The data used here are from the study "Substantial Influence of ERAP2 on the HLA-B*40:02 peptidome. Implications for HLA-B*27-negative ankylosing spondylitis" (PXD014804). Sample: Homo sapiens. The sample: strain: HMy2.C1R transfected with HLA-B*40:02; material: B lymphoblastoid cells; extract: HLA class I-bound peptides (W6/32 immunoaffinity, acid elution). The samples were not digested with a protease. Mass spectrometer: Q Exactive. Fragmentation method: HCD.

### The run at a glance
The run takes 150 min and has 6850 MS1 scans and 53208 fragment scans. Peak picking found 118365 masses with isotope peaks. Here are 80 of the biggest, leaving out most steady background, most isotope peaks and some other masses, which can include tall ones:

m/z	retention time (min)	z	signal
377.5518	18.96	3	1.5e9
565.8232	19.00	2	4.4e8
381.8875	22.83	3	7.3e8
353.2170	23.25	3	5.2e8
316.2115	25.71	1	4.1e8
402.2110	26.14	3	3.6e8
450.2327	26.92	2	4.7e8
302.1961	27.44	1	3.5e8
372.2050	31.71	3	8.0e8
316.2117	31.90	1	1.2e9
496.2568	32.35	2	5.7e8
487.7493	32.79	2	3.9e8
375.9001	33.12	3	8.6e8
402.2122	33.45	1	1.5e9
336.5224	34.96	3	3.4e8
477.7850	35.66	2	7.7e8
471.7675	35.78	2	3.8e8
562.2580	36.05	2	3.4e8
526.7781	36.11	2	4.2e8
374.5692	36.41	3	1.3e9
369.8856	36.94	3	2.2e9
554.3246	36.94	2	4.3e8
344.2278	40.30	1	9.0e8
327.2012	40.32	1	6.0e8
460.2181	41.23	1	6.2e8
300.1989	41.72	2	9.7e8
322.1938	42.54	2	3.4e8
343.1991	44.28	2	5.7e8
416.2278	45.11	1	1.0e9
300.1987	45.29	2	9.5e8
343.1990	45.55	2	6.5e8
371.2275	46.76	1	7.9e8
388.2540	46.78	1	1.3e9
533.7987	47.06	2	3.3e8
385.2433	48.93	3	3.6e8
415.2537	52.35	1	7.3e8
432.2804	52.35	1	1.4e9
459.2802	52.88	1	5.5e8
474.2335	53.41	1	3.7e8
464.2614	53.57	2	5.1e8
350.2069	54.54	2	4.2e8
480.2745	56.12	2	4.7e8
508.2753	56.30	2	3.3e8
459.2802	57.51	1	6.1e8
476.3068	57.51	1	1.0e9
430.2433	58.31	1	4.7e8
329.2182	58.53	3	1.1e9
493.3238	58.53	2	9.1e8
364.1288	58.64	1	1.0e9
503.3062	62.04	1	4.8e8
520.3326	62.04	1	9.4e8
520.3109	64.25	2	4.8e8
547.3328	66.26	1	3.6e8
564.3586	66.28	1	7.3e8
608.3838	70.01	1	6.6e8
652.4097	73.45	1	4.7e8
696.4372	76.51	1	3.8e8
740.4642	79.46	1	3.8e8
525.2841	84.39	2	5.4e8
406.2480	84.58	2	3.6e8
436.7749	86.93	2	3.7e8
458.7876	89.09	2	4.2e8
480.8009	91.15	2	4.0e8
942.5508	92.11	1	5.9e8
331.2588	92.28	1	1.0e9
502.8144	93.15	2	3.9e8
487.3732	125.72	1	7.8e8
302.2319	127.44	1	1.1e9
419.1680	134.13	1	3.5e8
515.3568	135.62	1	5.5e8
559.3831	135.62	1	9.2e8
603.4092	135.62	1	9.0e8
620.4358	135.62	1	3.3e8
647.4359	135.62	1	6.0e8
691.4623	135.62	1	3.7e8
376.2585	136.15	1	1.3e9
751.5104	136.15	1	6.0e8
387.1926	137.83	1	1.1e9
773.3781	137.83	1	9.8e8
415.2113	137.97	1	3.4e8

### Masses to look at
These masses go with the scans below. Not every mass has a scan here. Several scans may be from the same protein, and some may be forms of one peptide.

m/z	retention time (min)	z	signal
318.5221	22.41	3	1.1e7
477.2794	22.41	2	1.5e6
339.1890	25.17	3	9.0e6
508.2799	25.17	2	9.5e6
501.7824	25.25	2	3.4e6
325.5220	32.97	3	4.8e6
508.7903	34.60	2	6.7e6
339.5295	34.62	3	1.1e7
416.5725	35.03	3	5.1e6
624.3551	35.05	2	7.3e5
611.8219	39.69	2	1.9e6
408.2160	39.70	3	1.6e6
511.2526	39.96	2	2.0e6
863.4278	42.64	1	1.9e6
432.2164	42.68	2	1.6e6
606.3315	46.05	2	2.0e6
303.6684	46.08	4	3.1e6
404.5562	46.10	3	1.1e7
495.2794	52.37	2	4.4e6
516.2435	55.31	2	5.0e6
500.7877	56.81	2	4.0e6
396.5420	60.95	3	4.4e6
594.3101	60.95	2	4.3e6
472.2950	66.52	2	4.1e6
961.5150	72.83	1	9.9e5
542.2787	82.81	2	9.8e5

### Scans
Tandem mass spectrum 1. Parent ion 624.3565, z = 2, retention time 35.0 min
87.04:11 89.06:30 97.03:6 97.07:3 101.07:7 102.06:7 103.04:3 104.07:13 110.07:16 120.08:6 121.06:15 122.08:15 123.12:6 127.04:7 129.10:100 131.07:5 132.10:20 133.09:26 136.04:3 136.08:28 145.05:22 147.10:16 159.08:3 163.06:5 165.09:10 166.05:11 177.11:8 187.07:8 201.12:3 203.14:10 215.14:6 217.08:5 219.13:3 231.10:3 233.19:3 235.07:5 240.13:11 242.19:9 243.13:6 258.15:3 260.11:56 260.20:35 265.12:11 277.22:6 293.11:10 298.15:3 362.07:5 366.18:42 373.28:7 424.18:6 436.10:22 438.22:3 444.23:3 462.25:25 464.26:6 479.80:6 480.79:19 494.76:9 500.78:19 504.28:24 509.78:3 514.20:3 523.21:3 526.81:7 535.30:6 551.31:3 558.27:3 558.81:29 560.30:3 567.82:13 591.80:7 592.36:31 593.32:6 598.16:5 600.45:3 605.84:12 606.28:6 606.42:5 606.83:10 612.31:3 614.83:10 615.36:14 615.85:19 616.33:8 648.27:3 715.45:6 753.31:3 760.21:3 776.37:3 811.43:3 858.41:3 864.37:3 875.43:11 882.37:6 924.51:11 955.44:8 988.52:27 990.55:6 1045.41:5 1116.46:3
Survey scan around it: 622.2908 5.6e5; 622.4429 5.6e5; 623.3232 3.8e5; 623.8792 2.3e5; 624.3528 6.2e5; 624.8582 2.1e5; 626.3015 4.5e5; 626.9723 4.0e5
Peak assignments: 101.07 -> Imm-Q, 102.06 -> Imm-E, 132.10 -> y1, 240.13 -> b2-H2O, 242.19 -> y2-H2O, 258.15 -> b2, 260.20 -> y2, 373.28 -> y3, 438.22 -> b7^2+, 494.76 -> b8^2+, 551.31 -> y9-H2O^2+, 558.81 -> b9^2+, 560.30 -> y9^2+, 592.36 -> p-CH4SO^2+, 600.45 -> y5, 615.36 -> p-H2O^2+, 615.85 -> p-NH3^2+, 648.27 -> b5, 776.37 -> b6, 811.43 -> b7-CH4SO, 858.41 -> b7-NH3, 875.43 -> b7, 924.51 -> b8-CH4SO, 988.52 -> b8, 990.55 -> y8
Peptide: KEM[Oxidation]QDKVIKL [confident, 99%]

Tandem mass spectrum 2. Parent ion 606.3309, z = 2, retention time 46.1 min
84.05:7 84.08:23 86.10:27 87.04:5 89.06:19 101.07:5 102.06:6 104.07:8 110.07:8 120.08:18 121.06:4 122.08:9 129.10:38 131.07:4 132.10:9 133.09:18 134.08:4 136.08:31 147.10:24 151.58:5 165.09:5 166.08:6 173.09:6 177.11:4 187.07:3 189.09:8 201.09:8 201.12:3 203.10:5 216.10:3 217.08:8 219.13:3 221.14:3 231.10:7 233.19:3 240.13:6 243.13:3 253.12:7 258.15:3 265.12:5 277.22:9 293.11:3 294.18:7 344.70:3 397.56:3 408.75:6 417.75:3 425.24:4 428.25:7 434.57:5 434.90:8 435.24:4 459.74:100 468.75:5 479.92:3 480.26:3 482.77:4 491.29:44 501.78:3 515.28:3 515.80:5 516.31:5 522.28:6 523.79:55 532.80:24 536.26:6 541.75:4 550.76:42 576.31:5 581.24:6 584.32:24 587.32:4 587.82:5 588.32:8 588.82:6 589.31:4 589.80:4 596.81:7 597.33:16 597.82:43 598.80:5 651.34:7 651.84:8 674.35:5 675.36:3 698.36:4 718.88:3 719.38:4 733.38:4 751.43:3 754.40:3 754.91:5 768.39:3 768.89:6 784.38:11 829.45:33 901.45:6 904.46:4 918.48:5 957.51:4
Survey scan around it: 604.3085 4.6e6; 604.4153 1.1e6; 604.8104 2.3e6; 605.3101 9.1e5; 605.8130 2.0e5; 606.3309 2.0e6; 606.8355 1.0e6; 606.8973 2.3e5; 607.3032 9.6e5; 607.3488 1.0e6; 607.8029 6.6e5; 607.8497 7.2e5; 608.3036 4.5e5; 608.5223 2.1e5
Peak assignments: 84.05 -> Imm-E-H2O, 84.08 -> Imm-K-NH3, 86.10 -> Imm-L/I, 102.06 -> Imm-E, 120.08 -> Imm-F, 166.08 -> y1, 203.10 -> a2, 231.10 -> b2, 294.18 -> y2, 408.75 -> y6-H2O^2+, 417.75 -> y6^2+, 459.74 -> b7^2+, 482.77 -> y7-NH3^2+, 491.29 -> y7^2+, 515.28 -> b8-NH3^2+, 523.79 -> b8^2+, 597.33 -> p-H2O^2+, 597.82 -> p-NH3^2+, 901.45 -> b7-NH3, 918.48 -> b7
Peptide: TEFRRIDKF [fairly confident, 90%]

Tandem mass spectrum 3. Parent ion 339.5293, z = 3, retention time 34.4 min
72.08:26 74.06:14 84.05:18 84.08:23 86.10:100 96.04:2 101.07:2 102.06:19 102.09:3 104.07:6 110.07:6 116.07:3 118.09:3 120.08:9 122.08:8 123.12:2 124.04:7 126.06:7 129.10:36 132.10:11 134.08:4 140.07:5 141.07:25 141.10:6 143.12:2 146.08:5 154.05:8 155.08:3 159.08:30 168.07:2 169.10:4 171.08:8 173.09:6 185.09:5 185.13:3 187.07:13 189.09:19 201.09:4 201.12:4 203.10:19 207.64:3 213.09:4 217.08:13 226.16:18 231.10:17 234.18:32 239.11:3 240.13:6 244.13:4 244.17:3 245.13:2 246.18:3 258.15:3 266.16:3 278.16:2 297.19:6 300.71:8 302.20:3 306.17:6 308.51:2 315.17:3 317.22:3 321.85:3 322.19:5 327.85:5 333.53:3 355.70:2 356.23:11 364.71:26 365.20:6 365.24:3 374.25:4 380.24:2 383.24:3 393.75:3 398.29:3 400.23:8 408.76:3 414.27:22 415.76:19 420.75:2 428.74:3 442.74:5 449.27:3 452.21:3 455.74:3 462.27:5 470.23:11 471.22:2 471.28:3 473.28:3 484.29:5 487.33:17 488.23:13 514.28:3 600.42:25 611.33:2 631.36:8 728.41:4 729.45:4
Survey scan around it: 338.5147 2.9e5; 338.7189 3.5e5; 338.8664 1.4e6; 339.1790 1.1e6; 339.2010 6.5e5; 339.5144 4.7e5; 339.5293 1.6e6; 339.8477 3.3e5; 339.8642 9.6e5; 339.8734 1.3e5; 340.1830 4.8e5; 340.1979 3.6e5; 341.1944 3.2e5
Peak assignments: 74.06 -> Imm-T, 84.05 -> Imm-E-H2O, 84.08 -> Imm-K-NH3, 86.10 -> Imm-L/I, 102.06 -> Imm-E, 159.08 -> a2, 187.07 -> b2, 201.12 -> y2-NH3, 244.17 -> y4^2+, 300.71 -> y5^2+, 333.53 -> p-H2O^3+, 356.23 -> y6-H2O^2+, 374.25 -> y3, 398.29 -> LRK internal, 415.76 -> y7^2+, 471.28 -> y8-H2O^2+, 487.33 -> y4, 600.42 -> y5
Peptide: GETEILRKA [confident, 99%]

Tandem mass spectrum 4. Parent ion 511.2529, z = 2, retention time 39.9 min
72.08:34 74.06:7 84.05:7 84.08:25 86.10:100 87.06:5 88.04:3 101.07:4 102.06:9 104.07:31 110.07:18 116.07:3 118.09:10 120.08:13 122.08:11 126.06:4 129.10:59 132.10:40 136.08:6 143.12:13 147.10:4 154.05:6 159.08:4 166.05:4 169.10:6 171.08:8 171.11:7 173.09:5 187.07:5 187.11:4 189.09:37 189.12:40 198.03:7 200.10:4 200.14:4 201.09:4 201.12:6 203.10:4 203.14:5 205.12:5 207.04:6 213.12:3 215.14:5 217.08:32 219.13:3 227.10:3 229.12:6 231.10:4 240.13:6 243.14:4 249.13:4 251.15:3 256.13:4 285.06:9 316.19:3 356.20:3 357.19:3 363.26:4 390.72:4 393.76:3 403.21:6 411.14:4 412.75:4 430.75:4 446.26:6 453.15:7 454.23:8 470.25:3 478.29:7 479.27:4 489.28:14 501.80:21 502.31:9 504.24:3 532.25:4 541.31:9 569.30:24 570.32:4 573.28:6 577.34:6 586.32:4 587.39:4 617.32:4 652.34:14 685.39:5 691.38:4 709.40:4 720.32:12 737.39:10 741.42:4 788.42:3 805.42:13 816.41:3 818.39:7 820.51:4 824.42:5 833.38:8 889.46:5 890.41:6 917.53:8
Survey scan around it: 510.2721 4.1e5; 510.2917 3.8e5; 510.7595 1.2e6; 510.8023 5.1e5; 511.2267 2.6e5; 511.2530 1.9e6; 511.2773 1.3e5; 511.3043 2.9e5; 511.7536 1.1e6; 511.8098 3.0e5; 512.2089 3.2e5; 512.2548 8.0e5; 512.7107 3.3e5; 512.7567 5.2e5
Peak assignments: 84.05 -> Imm-E-H2O, 84.08 -> Imm-K-NH3, 86.10 -> Imm-L/I, 87.06 -> Imm-N, 102.06 -> Imm-E, 132.10 -> y1, 171.11 -> y2-H2O, 189.09 -> a2, 189.12 -> y2, 217.08 -> b2, 357.19 -> NNK internal, 403.21 -> y7^2+, 577.34 -> y5, 691.38 -> y6, 741.42 -> y7-CH4SO, 805.42 -> y7, 833.38 -> b7, 890.41 -> b8
Peptide: SENNKM[Oxidation]IGL [confident, 99%]

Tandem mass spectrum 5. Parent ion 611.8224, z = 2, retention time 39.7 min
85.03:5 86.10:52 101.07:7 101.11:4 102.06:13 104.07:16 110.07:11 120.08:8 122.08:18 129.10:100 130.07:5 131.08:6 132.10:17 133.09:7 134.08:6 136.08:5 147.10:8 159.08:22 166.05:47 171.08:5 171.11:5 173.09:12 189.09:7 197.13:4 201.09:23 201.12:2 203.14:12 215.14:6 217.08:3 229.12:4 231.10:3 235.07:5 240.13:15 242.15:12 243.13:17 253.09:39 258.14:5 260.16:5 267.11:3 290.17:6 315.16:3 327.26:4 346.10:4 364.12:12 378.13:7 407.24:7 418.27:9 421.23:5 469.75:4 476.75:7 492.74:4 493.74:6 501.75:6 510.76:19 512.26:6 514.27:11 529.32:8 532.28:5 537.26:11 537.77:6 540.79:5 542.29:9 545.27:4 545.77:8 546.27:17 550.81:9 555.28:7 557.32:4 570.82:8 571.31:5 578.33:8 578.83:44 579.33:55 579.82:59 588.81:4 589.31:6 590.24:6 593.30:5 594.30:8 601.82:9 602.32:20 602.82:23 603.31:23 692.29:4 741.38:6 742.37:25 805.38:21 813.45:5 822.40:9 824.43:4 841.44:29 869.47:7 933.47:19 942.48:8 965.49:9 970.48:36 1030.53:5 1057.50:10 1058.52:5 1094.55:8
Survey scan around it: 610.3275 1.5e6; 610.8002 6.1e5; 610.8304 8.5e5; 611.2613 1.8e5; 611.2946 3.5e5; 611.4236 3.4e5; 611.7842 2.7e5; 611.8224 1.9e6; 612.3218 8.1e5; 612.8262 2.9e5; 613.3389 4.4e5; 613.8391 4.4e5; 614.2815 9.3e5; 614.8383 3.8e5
Peak assignments: 86.10 -> Imm-L/I, 101.11 -> a1, 102.06 -> Imm-E, 132.10 -> y1, 203.14 -> y2, 240.13 -> b2-H2O, 258.14 -> b2, 290.17 -> y3, 315.16 -> b3, 378.13 -> EM[Oxidation]T internal, 418.27 -> y4, 501.75 -> b9-H2O^2+, 510.76 -> b9^2+, 546.27 -> b10^2+, 579.82 -> p-CH4SO^2+, 602.82 -> p-H2O^2+, 603.31 -> p-NH3^2+, 692.29 -> b6, 741.38 -> b7-CH4SO, 805.38 -> b7, 869.47 -> b8-CH4SO, 933.47 -> b8, 965.49 -> y9, 1094.55 -> y10
Peptide: KEGEM[Oxidation]TLKSAL [confident, 99%]

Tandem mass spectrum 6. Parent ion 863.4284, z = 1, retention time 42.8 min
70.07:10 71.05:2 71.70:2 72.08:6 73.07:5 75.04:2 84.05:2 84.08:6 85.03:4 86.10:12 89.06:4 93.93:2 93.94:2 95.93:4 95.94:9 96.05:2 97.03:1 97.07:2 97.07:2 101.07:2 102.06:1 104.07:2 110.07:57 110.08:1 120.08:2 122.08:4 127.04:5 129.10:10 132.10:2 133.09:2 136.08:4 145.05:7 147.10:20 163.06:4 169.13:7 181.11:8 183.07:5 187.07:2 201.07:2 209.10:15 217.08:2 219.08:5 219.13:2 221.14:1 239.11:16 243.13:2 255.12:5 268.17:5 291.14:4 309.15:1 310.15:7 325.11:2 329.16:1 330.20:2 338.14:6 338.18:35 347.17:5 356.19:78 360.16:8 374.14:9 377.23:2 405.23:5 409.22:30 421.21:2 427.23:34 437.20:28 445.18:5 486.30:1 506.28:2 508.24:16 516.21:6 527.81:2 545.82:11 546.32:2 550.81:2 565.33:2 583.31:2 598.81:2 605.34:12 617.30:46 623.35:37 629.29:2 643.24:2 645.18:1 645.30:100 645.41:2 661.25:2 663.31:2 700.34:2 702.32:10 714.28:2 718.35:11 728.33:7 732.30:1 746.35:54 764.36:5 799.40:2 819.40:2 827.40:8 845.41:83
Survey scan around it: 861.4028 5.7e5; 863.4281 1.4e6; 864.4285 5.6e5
Peak assignments: 70.07 -> Imm-P, 72.08 -> Imm-V, 84.05 -> a1, 101.07 -> Imm-Q, 102.06 -> Imm-E, 110.07 -> Imm-H, 181.11 -> AH-CO internal, 209.10 -> AH internal, 219.13 -> y2, 239.11 -> HT internal, 268.17 -> PVA internal, 310.15 -> AHT internal, 338.14 -> b3, 338.18 -> y3-H2O, 356.19 -> y3, 405.23 -> PVAH internal, 409.22 -> y4-H2O, 427.23 -> y4, 437.20 -> b4, 506.28 -> PVAHT internal, 508.24 -> b5, 605.34 -> y6-H2O, 617.30 -> a6, 623.35 -> y6, 645.30 -> b6, 718.35 -> a7, 746.35 -> b7, 845.41 -> p-H2O
Peptide: [Gln->pyro-Glu]-QEPVAHTV [confident, 99%]

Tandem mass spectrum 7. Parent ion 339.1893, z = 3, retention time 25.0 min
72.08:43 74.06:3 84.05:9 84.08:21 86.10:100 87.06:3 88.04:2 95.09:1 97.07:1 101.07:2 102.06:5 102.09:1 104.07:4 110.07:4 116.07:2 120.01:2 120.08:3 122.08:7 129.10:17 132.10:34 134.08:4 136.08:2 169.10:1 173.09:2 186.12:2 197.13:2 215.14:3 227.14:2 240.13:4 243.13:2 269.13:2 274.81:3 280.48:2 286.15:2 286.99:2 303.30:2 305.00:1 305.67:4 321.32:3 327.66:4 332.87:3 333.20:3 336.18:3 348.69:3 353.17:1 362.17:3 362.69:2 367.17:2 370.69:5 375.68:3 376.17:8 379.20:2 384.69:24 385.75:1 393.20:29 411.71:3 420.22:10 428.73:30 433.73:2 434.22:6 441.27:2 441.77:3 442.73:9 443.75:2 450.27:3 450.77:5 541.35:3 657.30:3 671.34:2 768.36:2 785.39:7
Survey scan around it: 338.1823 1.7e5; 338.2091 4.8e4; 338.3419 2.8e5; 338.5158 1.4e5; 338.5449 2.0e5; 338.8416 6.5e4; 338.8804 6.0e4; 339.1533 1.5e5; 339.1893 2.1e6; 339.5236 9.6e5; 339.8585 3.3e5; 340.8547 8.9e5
Peak assignments: 72.08 -> Imm-V, 84.05 -> Imm-E-H2O, 84.08 -> Imm-K-NH3, 86.10 -> Imm-L/I, 87.06 -> Imm-N, 101.07 -> Imm-Q, 102.06 -> Imm-E, 132.10 -> y1, 240.13 -> b2-H2O, 327.66 -> b5-NH3^2+, 336.18 -> b5^2+, 384.69 -> b6-NH3^2+, 393.20 -> b6^2+, 433.73 -> b7-H2O^2+, 434.22 -> b7-NH3^2+, 442.73 -> b7^2+, 671.34 -> b5, 768.36 -> b6-NH3, 785.39 -> b6
Peptide: KEREQNVL [fairly confident, 90%]

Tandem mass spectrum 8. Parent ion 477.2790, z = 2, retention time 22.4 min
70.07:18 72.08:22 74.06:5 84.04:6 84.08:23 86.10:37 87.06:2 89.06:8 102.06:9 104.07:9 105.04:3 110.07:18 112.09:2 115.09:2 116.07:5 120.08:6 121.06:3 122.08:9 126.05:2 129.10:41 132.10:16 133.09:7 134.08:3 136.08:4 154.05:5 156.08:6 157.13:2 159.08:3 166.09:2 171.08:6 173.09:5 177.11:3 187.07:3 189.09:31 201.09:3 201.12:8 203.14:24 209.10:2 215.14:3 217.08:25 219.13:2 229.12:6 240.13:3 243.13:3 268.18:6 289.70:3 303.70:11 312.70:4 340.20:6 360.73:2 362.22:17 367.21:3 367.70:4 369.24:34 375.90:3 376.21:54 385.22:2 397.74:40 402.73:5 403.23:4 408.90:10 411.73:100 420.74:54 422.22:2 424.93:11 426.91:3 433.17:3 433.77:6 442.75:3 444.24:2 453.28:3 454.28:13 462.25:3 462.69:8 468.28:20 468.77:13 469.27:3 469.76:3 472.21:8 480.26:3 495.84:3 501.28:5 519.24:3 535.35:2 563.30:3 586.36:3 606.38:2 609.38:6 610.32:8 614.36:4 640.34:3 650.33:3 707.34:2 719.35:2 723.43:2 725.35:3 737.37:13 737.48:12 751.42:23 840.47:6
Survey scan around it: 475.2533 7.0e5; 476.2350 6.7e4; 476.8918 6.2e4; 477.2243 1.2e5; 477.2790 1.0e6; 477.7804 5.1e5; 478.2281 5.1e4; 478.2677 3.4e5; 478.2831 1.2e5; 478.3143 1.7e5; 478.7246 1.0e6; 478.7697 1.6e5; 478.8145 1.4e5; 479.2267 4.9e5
Peak assignments: 84.04 -> Imm-E-H2O, 84.08 -> Imm-K-NH3, 86.10 -> Imm-L/I, 102.06 -> Imm-E, 110.07 -> Imm-H, 112.09 -> Imm-R-NH3, 132.10 -> y1, 189.09 -> a2, 203.14 -> y2, 209.10 -> HA internal, 217.08 -> b2, 340.20 -> y3, 360.73 -> y6-NH3^2+, 367.21 -> b6-H2O^2+, 367.70 -> b6-NH3^2+, 369.24 -> y6^2+, 376.21 -> b6^2+, 402.73 -> b7-H2O^2+, 411.73 -> b7^2+, 433.77 -> y7^2+, 453.28 -> y4, 468.28 -> p-H2O^2+, 501.28 -> b4, 535.35 -> KRLH internal, 586.36 -> a5, 609.38 -> y5, 614.36 -> b5, 723.43 -> a6, 737.48 -> y6, 751.42 -> b6
Peptide: SEKRLHAL [confident, 99%]

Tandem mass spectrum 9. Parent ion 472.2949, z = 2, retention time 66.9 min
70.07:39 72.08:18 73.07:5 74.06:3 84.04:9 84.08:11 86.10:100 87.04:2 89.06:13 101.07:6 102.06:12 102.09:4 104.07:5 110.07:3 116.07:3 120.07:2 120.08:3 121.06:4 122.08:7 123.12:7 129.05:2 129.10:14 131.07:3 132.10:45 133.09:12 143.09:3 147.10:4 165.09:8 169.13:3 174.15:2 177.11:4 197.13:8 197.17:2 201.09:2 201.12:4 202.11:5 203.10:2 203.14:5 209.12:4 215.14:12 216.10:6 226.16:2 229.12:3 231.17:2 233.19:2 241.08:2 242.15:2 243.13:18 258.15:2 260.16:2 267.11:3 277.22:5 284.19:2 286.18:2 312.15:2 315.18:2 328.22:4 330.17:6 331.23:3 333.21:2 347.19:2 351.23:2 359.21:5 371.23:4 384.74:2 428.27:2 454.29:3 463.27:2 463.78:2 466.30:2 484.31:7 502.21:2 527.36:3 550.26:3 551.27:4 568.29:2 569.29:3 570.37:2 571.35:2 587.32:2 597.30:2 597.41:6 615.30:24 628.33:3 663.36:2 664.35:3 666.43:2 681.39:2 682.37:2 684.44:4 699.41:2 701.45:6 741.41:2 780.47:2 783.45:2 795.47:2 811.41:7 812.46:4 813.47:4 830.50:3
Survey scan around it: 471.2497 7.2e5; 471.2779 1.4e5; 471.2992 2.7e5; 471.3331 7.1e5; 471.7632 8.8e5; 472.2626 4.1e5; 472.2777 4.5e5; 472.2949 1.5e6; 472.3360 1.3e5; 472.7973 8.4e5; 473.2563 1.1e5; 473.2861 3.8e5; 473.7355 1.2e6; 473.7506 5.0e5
Peak assignments: 84.04 -> Imm-E-H2O, 84.08 -> Imm-K-NH3, 86.10 -> Imm-L/I, 101.07 -> Imm-Q, 102.06 -> Imm-E, 132.10 -> y1, 215.14 -> a2, 242.15 -> y2-H2O, 243.13 -> b2, 260.16 -> y2, 330.17 -> y3-NH3, 347.19 -> y3, 351.23 -> y6^2+, 371.23 -> b3, 463.78 -> p-NH3^2+, 466.30 -> b4-H2O, 484.31 -> b4, 684.44 -> b6, 701.45 -> y6, 813.47 -> y7-NH3, 830.50 -> y7
Peptide: LEKLISQI [leaning, 70%]; else LEKIISQL [doubtful, 25%]
Mass alone cannot separate the I and L versions.

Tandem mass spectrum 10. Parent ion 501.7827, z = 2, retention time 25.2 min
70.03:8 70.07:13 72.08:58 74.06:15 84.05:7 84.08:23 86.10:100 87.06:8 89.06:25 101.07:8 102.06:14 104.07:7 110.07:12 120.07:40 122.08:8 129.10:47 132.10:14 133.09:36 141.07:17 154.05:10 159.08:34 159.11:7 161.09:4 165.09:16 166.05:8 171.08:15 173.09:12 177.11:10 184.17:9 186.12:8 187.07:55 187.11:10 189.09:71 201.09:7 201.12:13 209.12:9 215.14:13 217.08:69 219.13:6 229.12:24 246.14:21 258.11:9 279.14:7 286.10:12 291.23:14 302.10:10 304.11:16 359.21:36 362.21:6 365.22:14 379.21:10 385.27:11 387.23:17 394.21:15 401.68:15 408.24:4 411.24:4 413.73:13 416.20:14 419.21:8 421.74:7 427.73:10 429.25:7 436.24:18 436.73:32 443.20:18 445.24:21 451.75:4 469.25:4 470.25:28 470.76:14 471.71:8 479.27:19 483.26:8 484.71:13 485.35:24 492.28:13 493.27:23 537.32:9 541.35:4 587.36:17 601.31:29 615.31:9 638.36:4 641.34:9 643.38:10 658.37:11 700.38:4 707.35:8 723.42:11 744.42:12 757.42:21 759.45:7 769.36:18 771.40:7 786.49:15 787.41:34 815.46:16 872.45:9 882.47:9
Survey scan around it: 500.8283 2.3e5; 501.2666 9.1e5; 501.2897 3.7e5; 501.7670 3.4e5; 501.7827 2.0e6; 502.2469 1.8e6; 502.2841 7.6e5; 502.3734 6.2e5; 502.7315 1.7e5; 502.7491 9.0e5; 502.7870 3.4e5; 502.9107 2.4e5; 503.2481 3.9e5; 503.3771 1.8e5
Peak assignments: 72.08 -> Imm-V, 84.05 -> Imm-E-H2O, 84.08 -> Imm-K-NH3, 86.10 -> Imm-L/I, 87.06 -> Imm-N, 102.06 -> Imm-E, 132.10 -> y1, 189.09 -> a2, 217.08 -> b2, 229.12 -> y2-NH3, 246.14 -> y2, 379.21 -> b7^2+, 436.24 -> b8^2+, 493.27 -> p-NH3^2+, 757.42 -> b7, 786.49 -> y7
Peptide: SEKKANVNL [tentative, 55%]
Probably mixed in: SESVGKHM[Oxidation]L/2 at m/z 502.25, with 279.14 -> y2, 304.11 -> b3, 416.20 -> y3, 601.31 -> y5, 700.38 -> y6

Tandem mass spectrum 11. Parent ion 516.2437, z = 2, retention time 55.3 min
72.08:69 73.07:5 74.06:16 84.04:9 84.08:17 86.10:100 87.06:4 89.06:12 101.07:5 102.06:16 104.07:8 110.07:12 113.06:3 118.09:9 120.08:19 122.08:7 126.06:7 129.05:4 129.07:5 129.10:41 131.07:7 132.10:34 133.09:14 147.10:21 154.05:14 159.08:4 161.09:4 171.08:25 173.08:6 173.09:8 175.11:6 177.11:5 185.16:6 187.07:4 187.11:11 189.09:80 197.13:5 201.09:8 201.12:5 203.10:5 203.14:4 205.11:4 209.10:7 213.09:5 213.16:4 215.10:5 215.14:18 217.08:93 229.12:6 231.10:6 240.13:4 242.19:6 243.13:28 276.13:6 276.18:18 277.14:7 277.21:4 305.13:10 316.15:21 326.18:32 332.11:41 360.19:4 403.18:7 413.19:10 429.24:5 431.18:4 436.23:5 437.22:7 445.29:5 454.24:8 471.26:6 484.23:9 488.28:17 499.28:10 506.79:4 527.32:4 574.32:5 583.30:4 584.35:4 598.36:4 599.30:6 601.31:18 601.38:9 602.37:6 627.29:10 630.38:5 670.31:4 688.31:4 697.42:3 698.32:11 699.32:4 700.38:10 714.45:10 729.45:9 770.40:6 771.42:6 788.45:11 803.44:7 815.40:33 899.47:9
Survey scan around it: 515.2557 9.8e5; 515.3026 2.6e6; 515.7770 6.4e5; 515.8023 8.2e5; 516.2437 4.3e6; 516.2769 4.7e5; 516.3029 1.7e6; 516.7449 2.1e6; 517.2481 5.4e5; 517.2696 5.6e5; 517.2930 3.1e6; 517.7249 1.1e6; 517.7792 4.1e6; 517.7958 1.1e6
Peak assignments: 72.08 -> Imm-V, 84.04 -> Imm-E-H2O, 101.07 -> Imm-Q, 102.06 -> Imm-E, 110.07 -> Imm-H, 118.09 -> y1, 120.08 -> Imm-F, 189.09 -> a2, 217.08 -> b2, 326.18 -> y3, 332.11 -> b3, 403.18 -> a4, 413.19 -> FQH internal, 431.18 -> b4, 436.23 -> y4-H2O, 437.22 -> y4-NH3, 454.24 -> y4, 484.23 -> FQHA internal, 601.31 -> y5, 700.38 -> y6, 815.40 -> y7
Peptide: SEDVFQHAV [confident, 99%]

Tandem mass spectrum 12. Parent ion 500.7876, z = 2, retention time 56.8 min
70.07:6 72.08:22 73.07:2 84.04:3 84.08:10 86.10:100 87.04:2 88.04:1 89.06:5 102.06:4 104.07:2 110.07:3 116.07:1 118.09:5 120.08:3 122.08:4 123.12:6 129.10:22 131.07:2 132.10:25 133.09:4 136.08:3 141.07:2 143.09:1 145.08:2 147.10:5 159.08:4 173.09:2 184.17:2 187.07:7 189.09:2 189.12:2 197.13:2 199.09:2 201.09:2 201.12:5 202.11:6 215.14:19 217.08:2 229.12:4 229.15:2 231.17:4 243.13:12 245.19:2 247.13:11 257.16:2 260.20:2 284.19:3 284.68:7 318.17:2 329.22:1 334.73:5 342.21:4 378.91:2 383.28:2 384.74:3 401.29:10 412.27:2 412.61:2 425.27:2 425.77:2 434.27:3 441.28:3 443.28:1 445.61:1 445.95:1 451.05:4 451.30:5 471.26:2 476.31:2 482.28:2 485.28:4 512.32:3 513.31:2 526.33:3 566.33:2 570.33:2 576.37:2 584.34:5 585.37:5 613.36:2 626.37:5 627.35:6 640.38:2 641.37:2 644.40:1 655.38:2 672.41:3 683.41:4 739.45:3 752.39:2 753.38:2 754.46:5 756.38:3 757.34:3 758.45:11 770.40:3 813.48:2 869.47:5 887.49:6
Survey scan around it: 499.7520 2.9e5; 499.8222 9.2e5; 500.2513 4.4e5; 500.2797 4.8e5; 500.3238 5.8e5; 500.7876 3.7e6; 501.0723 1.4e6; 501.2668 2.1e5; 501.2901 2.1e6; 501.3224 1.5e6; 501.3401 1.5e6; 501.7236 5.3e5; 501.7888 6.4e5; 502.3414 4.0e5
Peak assignments: 72.08 -> Imm-V, 84.04 -> Imm-E-H2O, 84.08 -> Imm-K-NH3, 86.10 -> Imm-L/I, 88.04 -> Imm-D, 102.06 -> Imm-E, 132.10 -> y1, 159.08 -> AD-CO internal, 187.07 -> AD internal, 215.14 -> a2, 229.12 -> y2-H2O, 243.13 -> b2, 247.13 -> y2, 318.17 -> y3, 342.21 -> b6^2+, 441.28 -> NKVV internal, 471.26 -> ENKV internal, 485.28 -> b4, 566.33 -> b5-H2O, 584.34 -> b5, 644.40 -> y6, 683.41 -> b6, 754.46 -> b7, 758.45 -> y7, 869.47 -> b8, 887.49 -> y8
Peptide: IENKVVADL [confident, 99%]

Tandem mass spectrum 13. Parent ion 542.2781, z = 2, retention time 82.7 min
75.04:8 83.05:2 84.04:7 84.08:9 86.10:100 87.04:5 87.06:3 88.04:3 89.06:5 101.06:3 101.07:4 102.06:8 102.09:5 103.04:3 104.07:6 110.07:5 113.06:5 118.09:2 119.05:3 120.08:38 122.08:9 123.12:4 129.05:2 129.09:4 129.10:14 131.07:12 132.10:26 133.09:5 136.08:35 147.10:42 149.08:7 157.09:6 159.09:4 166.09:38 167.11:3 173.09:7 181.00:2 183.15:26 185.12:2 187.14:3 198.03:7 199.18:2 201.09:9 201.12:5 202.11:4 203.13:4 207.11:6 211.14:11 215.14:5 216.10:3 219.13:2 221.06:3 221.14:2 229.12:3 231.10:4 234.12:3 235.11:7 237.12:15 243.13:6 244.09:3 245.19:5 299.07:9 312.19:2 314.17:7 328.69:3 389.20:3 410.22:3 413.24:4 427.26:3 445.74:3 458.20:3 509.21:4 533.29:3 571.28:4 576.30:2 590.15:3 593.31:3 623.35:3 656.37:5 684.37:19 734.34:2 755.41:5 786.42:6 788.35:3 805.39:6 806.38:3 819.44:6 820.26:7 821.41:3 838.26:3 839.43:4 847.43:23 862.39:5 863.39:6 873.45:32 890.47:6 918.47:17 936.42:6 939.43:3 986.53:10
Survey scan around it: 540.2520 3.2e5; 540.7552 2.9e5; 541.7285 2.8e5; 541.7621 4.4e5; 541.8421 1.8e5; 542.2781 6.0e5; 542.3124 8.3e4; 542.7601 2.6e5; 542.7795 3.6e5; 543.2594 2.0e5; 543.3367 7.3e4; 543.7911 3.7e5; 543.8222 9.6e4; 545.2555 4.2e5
Peak assignments: 84.04 -> Imm-E-H2O, 86.10 -> Imm-L/I, 88.04 -> Imm-D, 102.06 -> Imm-E, 120.08 -> Imm-F, 136.08 -> Imm-Y, 166.09 -> y1, 237.12 -> y2, 458.20 -> b4, 571.28 -> b5, 656.37 -> a6, 684.37 -> b6, 819.44 -> a7, 847.43 -> b7, 890.47 -> a8, 918.47 -> b8
Peptide: GREDLLYAF [tentative, 60%]; else GERDLIYAF [doubtful, 20%]
Another sequence also explains some of the peaks.

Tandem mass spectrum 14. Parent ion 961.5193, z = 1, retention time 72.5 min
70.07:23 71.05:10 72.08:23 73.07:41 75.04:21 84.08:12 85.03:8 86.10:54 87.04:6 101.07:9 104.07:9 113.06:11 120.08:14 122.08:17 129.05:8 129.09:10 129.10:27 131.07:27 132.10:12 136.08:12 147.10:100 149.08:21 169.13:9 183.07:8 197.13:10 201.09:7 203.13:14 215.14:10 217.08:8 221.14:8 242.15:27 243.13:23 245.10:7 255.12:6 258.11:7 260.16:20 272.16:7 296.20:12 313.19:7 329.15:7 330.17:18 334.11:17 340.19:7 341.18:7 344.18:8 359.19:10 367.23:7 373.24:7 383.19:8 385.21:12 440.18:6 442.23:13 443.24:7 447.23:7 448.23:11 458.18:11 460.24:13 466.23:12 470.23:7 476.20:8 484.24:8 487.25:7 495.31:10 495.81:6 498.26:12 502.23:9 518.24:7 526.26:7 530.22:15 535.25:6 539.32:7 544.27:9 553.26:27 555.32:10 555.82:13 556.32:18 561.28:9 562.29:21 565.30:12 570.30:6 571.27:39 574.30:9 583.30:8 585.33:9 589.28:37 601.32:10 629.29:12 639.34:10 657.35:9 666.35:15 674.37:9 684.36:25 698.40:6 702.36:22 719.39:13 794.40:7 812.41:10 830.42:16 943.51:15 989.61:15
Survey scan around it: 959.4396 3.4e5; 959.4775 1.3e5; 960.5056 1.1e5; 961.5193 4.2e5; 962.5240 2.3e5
Peak assignments: 86.10 -> Imm-L/I, 101.07 -> Imm-Q, 132.10 -> y1, 215.14 -> a2, 242.15 -> y2-H2O, 243.13 -> b2, 260.16 -> y2, 272.16 -> SAL internal, 313.19 -> ALQ internal, 344.18 -> b3, 359.19 -> SSAL internal, 373.24 -> y3, 518.24 -> b5, 561.28 -> a6, 571.27 -> b6-H2O, 589.28 -> b6, 601.32 -> y6-NH3, 674.37 -> a7, 684.36 -> b7-H2O, 702.36 -> b7, 719.39 -> y7, 812.41 -> b8-H2O, 830.42 -> b8, 943.51 -> p-H2O
Peptide: LETSSALQL [confident, 99%]

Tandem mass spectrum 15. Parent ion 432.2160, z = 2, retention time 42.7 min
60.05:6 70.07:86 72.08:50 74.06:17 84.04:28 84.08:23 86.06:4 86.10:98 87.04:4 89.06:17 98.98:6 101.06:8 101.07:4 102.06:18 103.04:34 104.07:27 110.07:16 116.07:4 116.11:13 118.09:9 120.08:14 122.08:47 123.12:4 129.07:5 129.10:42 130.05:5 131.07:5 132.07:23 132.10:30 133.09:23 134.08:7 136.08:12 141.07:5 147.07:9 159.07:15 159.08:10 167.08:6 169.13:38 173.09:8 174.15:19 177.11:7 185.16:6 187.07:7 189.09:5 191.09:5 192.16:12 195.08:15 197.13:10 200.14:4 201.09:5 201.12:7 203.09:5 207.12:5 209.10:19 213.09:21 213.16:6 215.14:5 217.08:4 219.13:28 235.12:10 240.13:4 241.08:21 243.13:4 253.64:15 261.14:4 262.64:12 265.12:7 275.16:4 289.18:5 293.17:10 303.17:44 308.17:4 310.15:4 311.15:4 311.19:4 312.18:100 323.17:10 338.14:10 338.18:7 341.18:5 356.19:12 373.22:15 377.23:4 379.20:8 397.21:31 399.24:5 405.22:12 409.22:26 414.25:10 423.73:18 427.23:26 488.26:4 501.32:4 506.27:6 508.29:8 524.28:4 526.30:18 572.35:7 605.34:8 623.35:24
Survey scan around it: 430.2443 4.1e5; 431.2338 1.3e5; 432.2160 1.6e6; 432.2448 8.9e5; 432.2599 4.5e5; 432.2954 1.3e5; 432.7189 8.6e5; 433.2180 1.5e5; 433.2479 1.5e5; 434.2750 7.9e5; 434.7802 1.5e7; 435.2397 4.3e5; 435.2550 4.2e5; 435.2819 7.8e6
The same neutral mass as scan 6, in a different charge state and at about the same time. The peaks in common include scan 6's b3, y2, y3, y4 and y6.
Peak assignments: 70.07 -> Imm-P, 72.08 -> Imm-V, 74.06 -> Imm-T, 84.04 -> a1, 101.07 -> Imm-Q, 102.06 -> Imm-E, 110.07 -> Imm-H, 118.09 -> y1, 201.12 -> y2-H2O, 213.09 -> a2, 219.13 -> y2, 241.08 -> b2, 303.17 -> y6-H2O^2+, 308.17 -> VAH internal, 312.18 -> y6^2+, 338.14 -> b3, 338.18 -> y3-H2O, 356.19 -> y3, 397.21 -> EPVA internal, 405.22 -> PVAH internal, 409.22 -> y4-H2O, 427.23 -> y4, 506.27 -> PVAHT internal, 508.29 -> y5-H2O, 526.30 -> y5, 605.34 -> y6-H2O, 623.35 -> y6
Peptide: [Gln->pyro-Glu]-QEPVAHTV [confident, 99%]

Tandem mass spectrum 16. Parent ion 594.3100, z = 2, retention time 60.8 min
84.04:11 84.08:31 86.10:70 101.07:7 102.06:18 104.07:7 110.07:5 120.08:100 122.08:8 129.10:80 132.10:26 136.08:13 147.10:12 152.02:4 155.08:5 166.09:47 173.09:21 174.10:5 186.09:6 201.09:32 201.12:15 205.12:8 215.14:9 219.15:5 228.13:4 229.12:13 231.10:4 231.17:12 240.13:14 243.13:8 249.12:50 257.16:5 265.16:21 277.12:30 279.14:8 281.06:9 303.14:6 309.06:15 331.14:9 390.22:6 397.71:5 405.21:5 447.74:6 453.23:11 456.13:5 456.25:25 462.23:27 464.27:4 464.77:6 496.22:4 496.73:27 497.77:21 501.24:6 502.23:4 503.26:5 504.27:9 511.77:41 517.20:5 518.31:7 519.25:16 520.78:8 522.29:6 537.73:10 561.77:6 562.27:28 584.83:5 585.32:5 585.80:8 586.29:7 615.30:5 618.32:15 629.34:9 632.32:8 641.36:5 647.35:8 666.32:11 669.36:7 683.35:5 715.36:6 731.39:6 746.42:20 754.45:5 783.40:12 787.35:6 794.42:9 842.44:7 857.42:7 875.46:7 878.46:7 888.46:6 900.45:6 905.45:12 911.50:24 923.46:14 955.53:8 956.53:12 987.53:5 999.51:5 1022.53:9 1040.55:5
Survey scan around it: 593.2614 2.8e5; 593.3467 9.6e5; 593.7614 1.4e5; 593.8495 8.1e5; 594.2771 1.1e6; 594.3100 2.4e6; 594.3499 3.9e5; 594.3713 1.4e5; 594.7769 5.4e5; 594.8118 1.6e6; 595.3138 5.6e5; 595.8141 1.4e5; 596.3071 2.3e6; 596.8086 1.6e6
Peak assignments: 84.04 -> Imm-E-H2O, 84.08 -> Imm-K-NH3, 102.06 -> Imm-E, 120.08 -> Imm-F, 166.09 -> y1, 249.12 -> a2, 265.16 -> y2, 277.12 -> b2, 390.22 -> KNF internal, 397.71 -> b6^2+, 405.21 -> b3, 447.74 -> y7-NH3^2+, 453.23 -> b7-H2O^2+, 456.25 -> y7^2+, 462.23 -> b7^2+, 501.24 -> b4-H2O, 502.23 -> b4-NH3, 503.26 -> b8-NH3^2+, 511.77 -> b8^2+, 518.31 -> KNFK internal, 519.25 -> b4, 520.78 -> y8^2+, 522.29 -> y4, 585.80 -> p-NH3^2+, 666.32 -> b5, 669.36 -> y5, 783.40 -> y6, 794.42 -> b6, 905.45 -> b7-H2O, 911.50 -> y7, 923.46 -> b7, 1022.53 -> b8, 1040.55 -> y8
Peptide: FEKNFKEVF [confident, 99%]

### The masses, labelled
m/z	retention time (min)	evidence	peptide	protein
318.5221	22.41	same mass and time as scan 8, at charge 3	SEKRLHAL	TMEM129
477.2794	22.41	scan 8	SEKRLHAL	TMEM129
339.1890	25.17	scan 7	KEREQNVL	HELLS
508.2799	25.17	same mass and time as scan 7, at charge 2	KEREQNVL	HELLS
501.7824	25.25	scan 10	SEKKANVNL (uncertain)	SP140, if the peptide is right
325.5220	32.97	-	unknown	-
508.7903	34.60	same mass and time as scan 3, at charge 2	GETEILRKA	GTF2IRD2 (or a close relative)
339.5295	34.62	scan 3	GETEILRKA	GTF2IRD2 (or a close relative)
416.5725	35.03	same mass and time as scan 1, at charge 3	KEM[Oxidation]QDKVIKL	SMC2
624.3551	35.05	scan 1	KEM[Oxidation]QDKVIKL	SMC2
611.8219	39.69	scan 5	KEGEM[Oxidation]TLKSAL	PSMA4
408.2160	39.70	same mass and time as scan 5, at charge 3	KEGEM[Oxidation]TLKSAL	PSMA4
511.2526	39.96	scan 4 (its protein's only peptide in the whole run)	SENNKM[Oxidation]IGL	LRRC8D (rests on one peptide)
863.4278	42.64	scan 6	[Gln->pyro-Glu]-QEPVAHTV	SASH3
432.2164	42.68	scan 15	[Gln->pyro-Glu]-QEPVAHTV	SASH3
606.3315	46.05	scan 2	TEFRRIDKF	TMEM129
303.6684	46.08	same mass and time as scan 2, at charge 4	TEFRRIDKF	TMEM129
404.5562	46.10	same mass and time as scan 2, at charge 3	TEFRRIDKF	TMEM129
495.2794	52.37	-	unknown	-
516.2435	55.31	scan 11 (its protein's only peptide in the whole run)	SEDVFQHAV	LNPEP (rests on one peptide)
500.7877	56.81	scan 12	IENKVVADL	METTL5
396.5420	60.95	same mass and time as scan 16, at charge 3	FEKNFKEVF	SP140
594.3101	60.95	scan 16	FEKNFKEVF	SP140
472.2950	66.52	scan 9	LEKLISQI (I or L uncertain)	HELLS (or a close relative)
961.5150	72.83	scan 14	LETSSALQL	PPRC1
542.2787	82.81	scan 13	GREDLLYAF (uncertain)	-

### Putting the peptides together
- Scans 2 and 8: 2 peptides of E3 ubiquitin-protein ligase TM129 (TMEM129, A0AVI4). These scans cover residues 79-86 and 147-155 of its 362 residues.
- Scans 7 and 9: 2 peptides of Lymphoid-specific helicase (HELLS, Q9NRZ9). These scans cover residues 430-437 and 528-535 of its 838 residues. 1 of the peptides could also come from a close relative.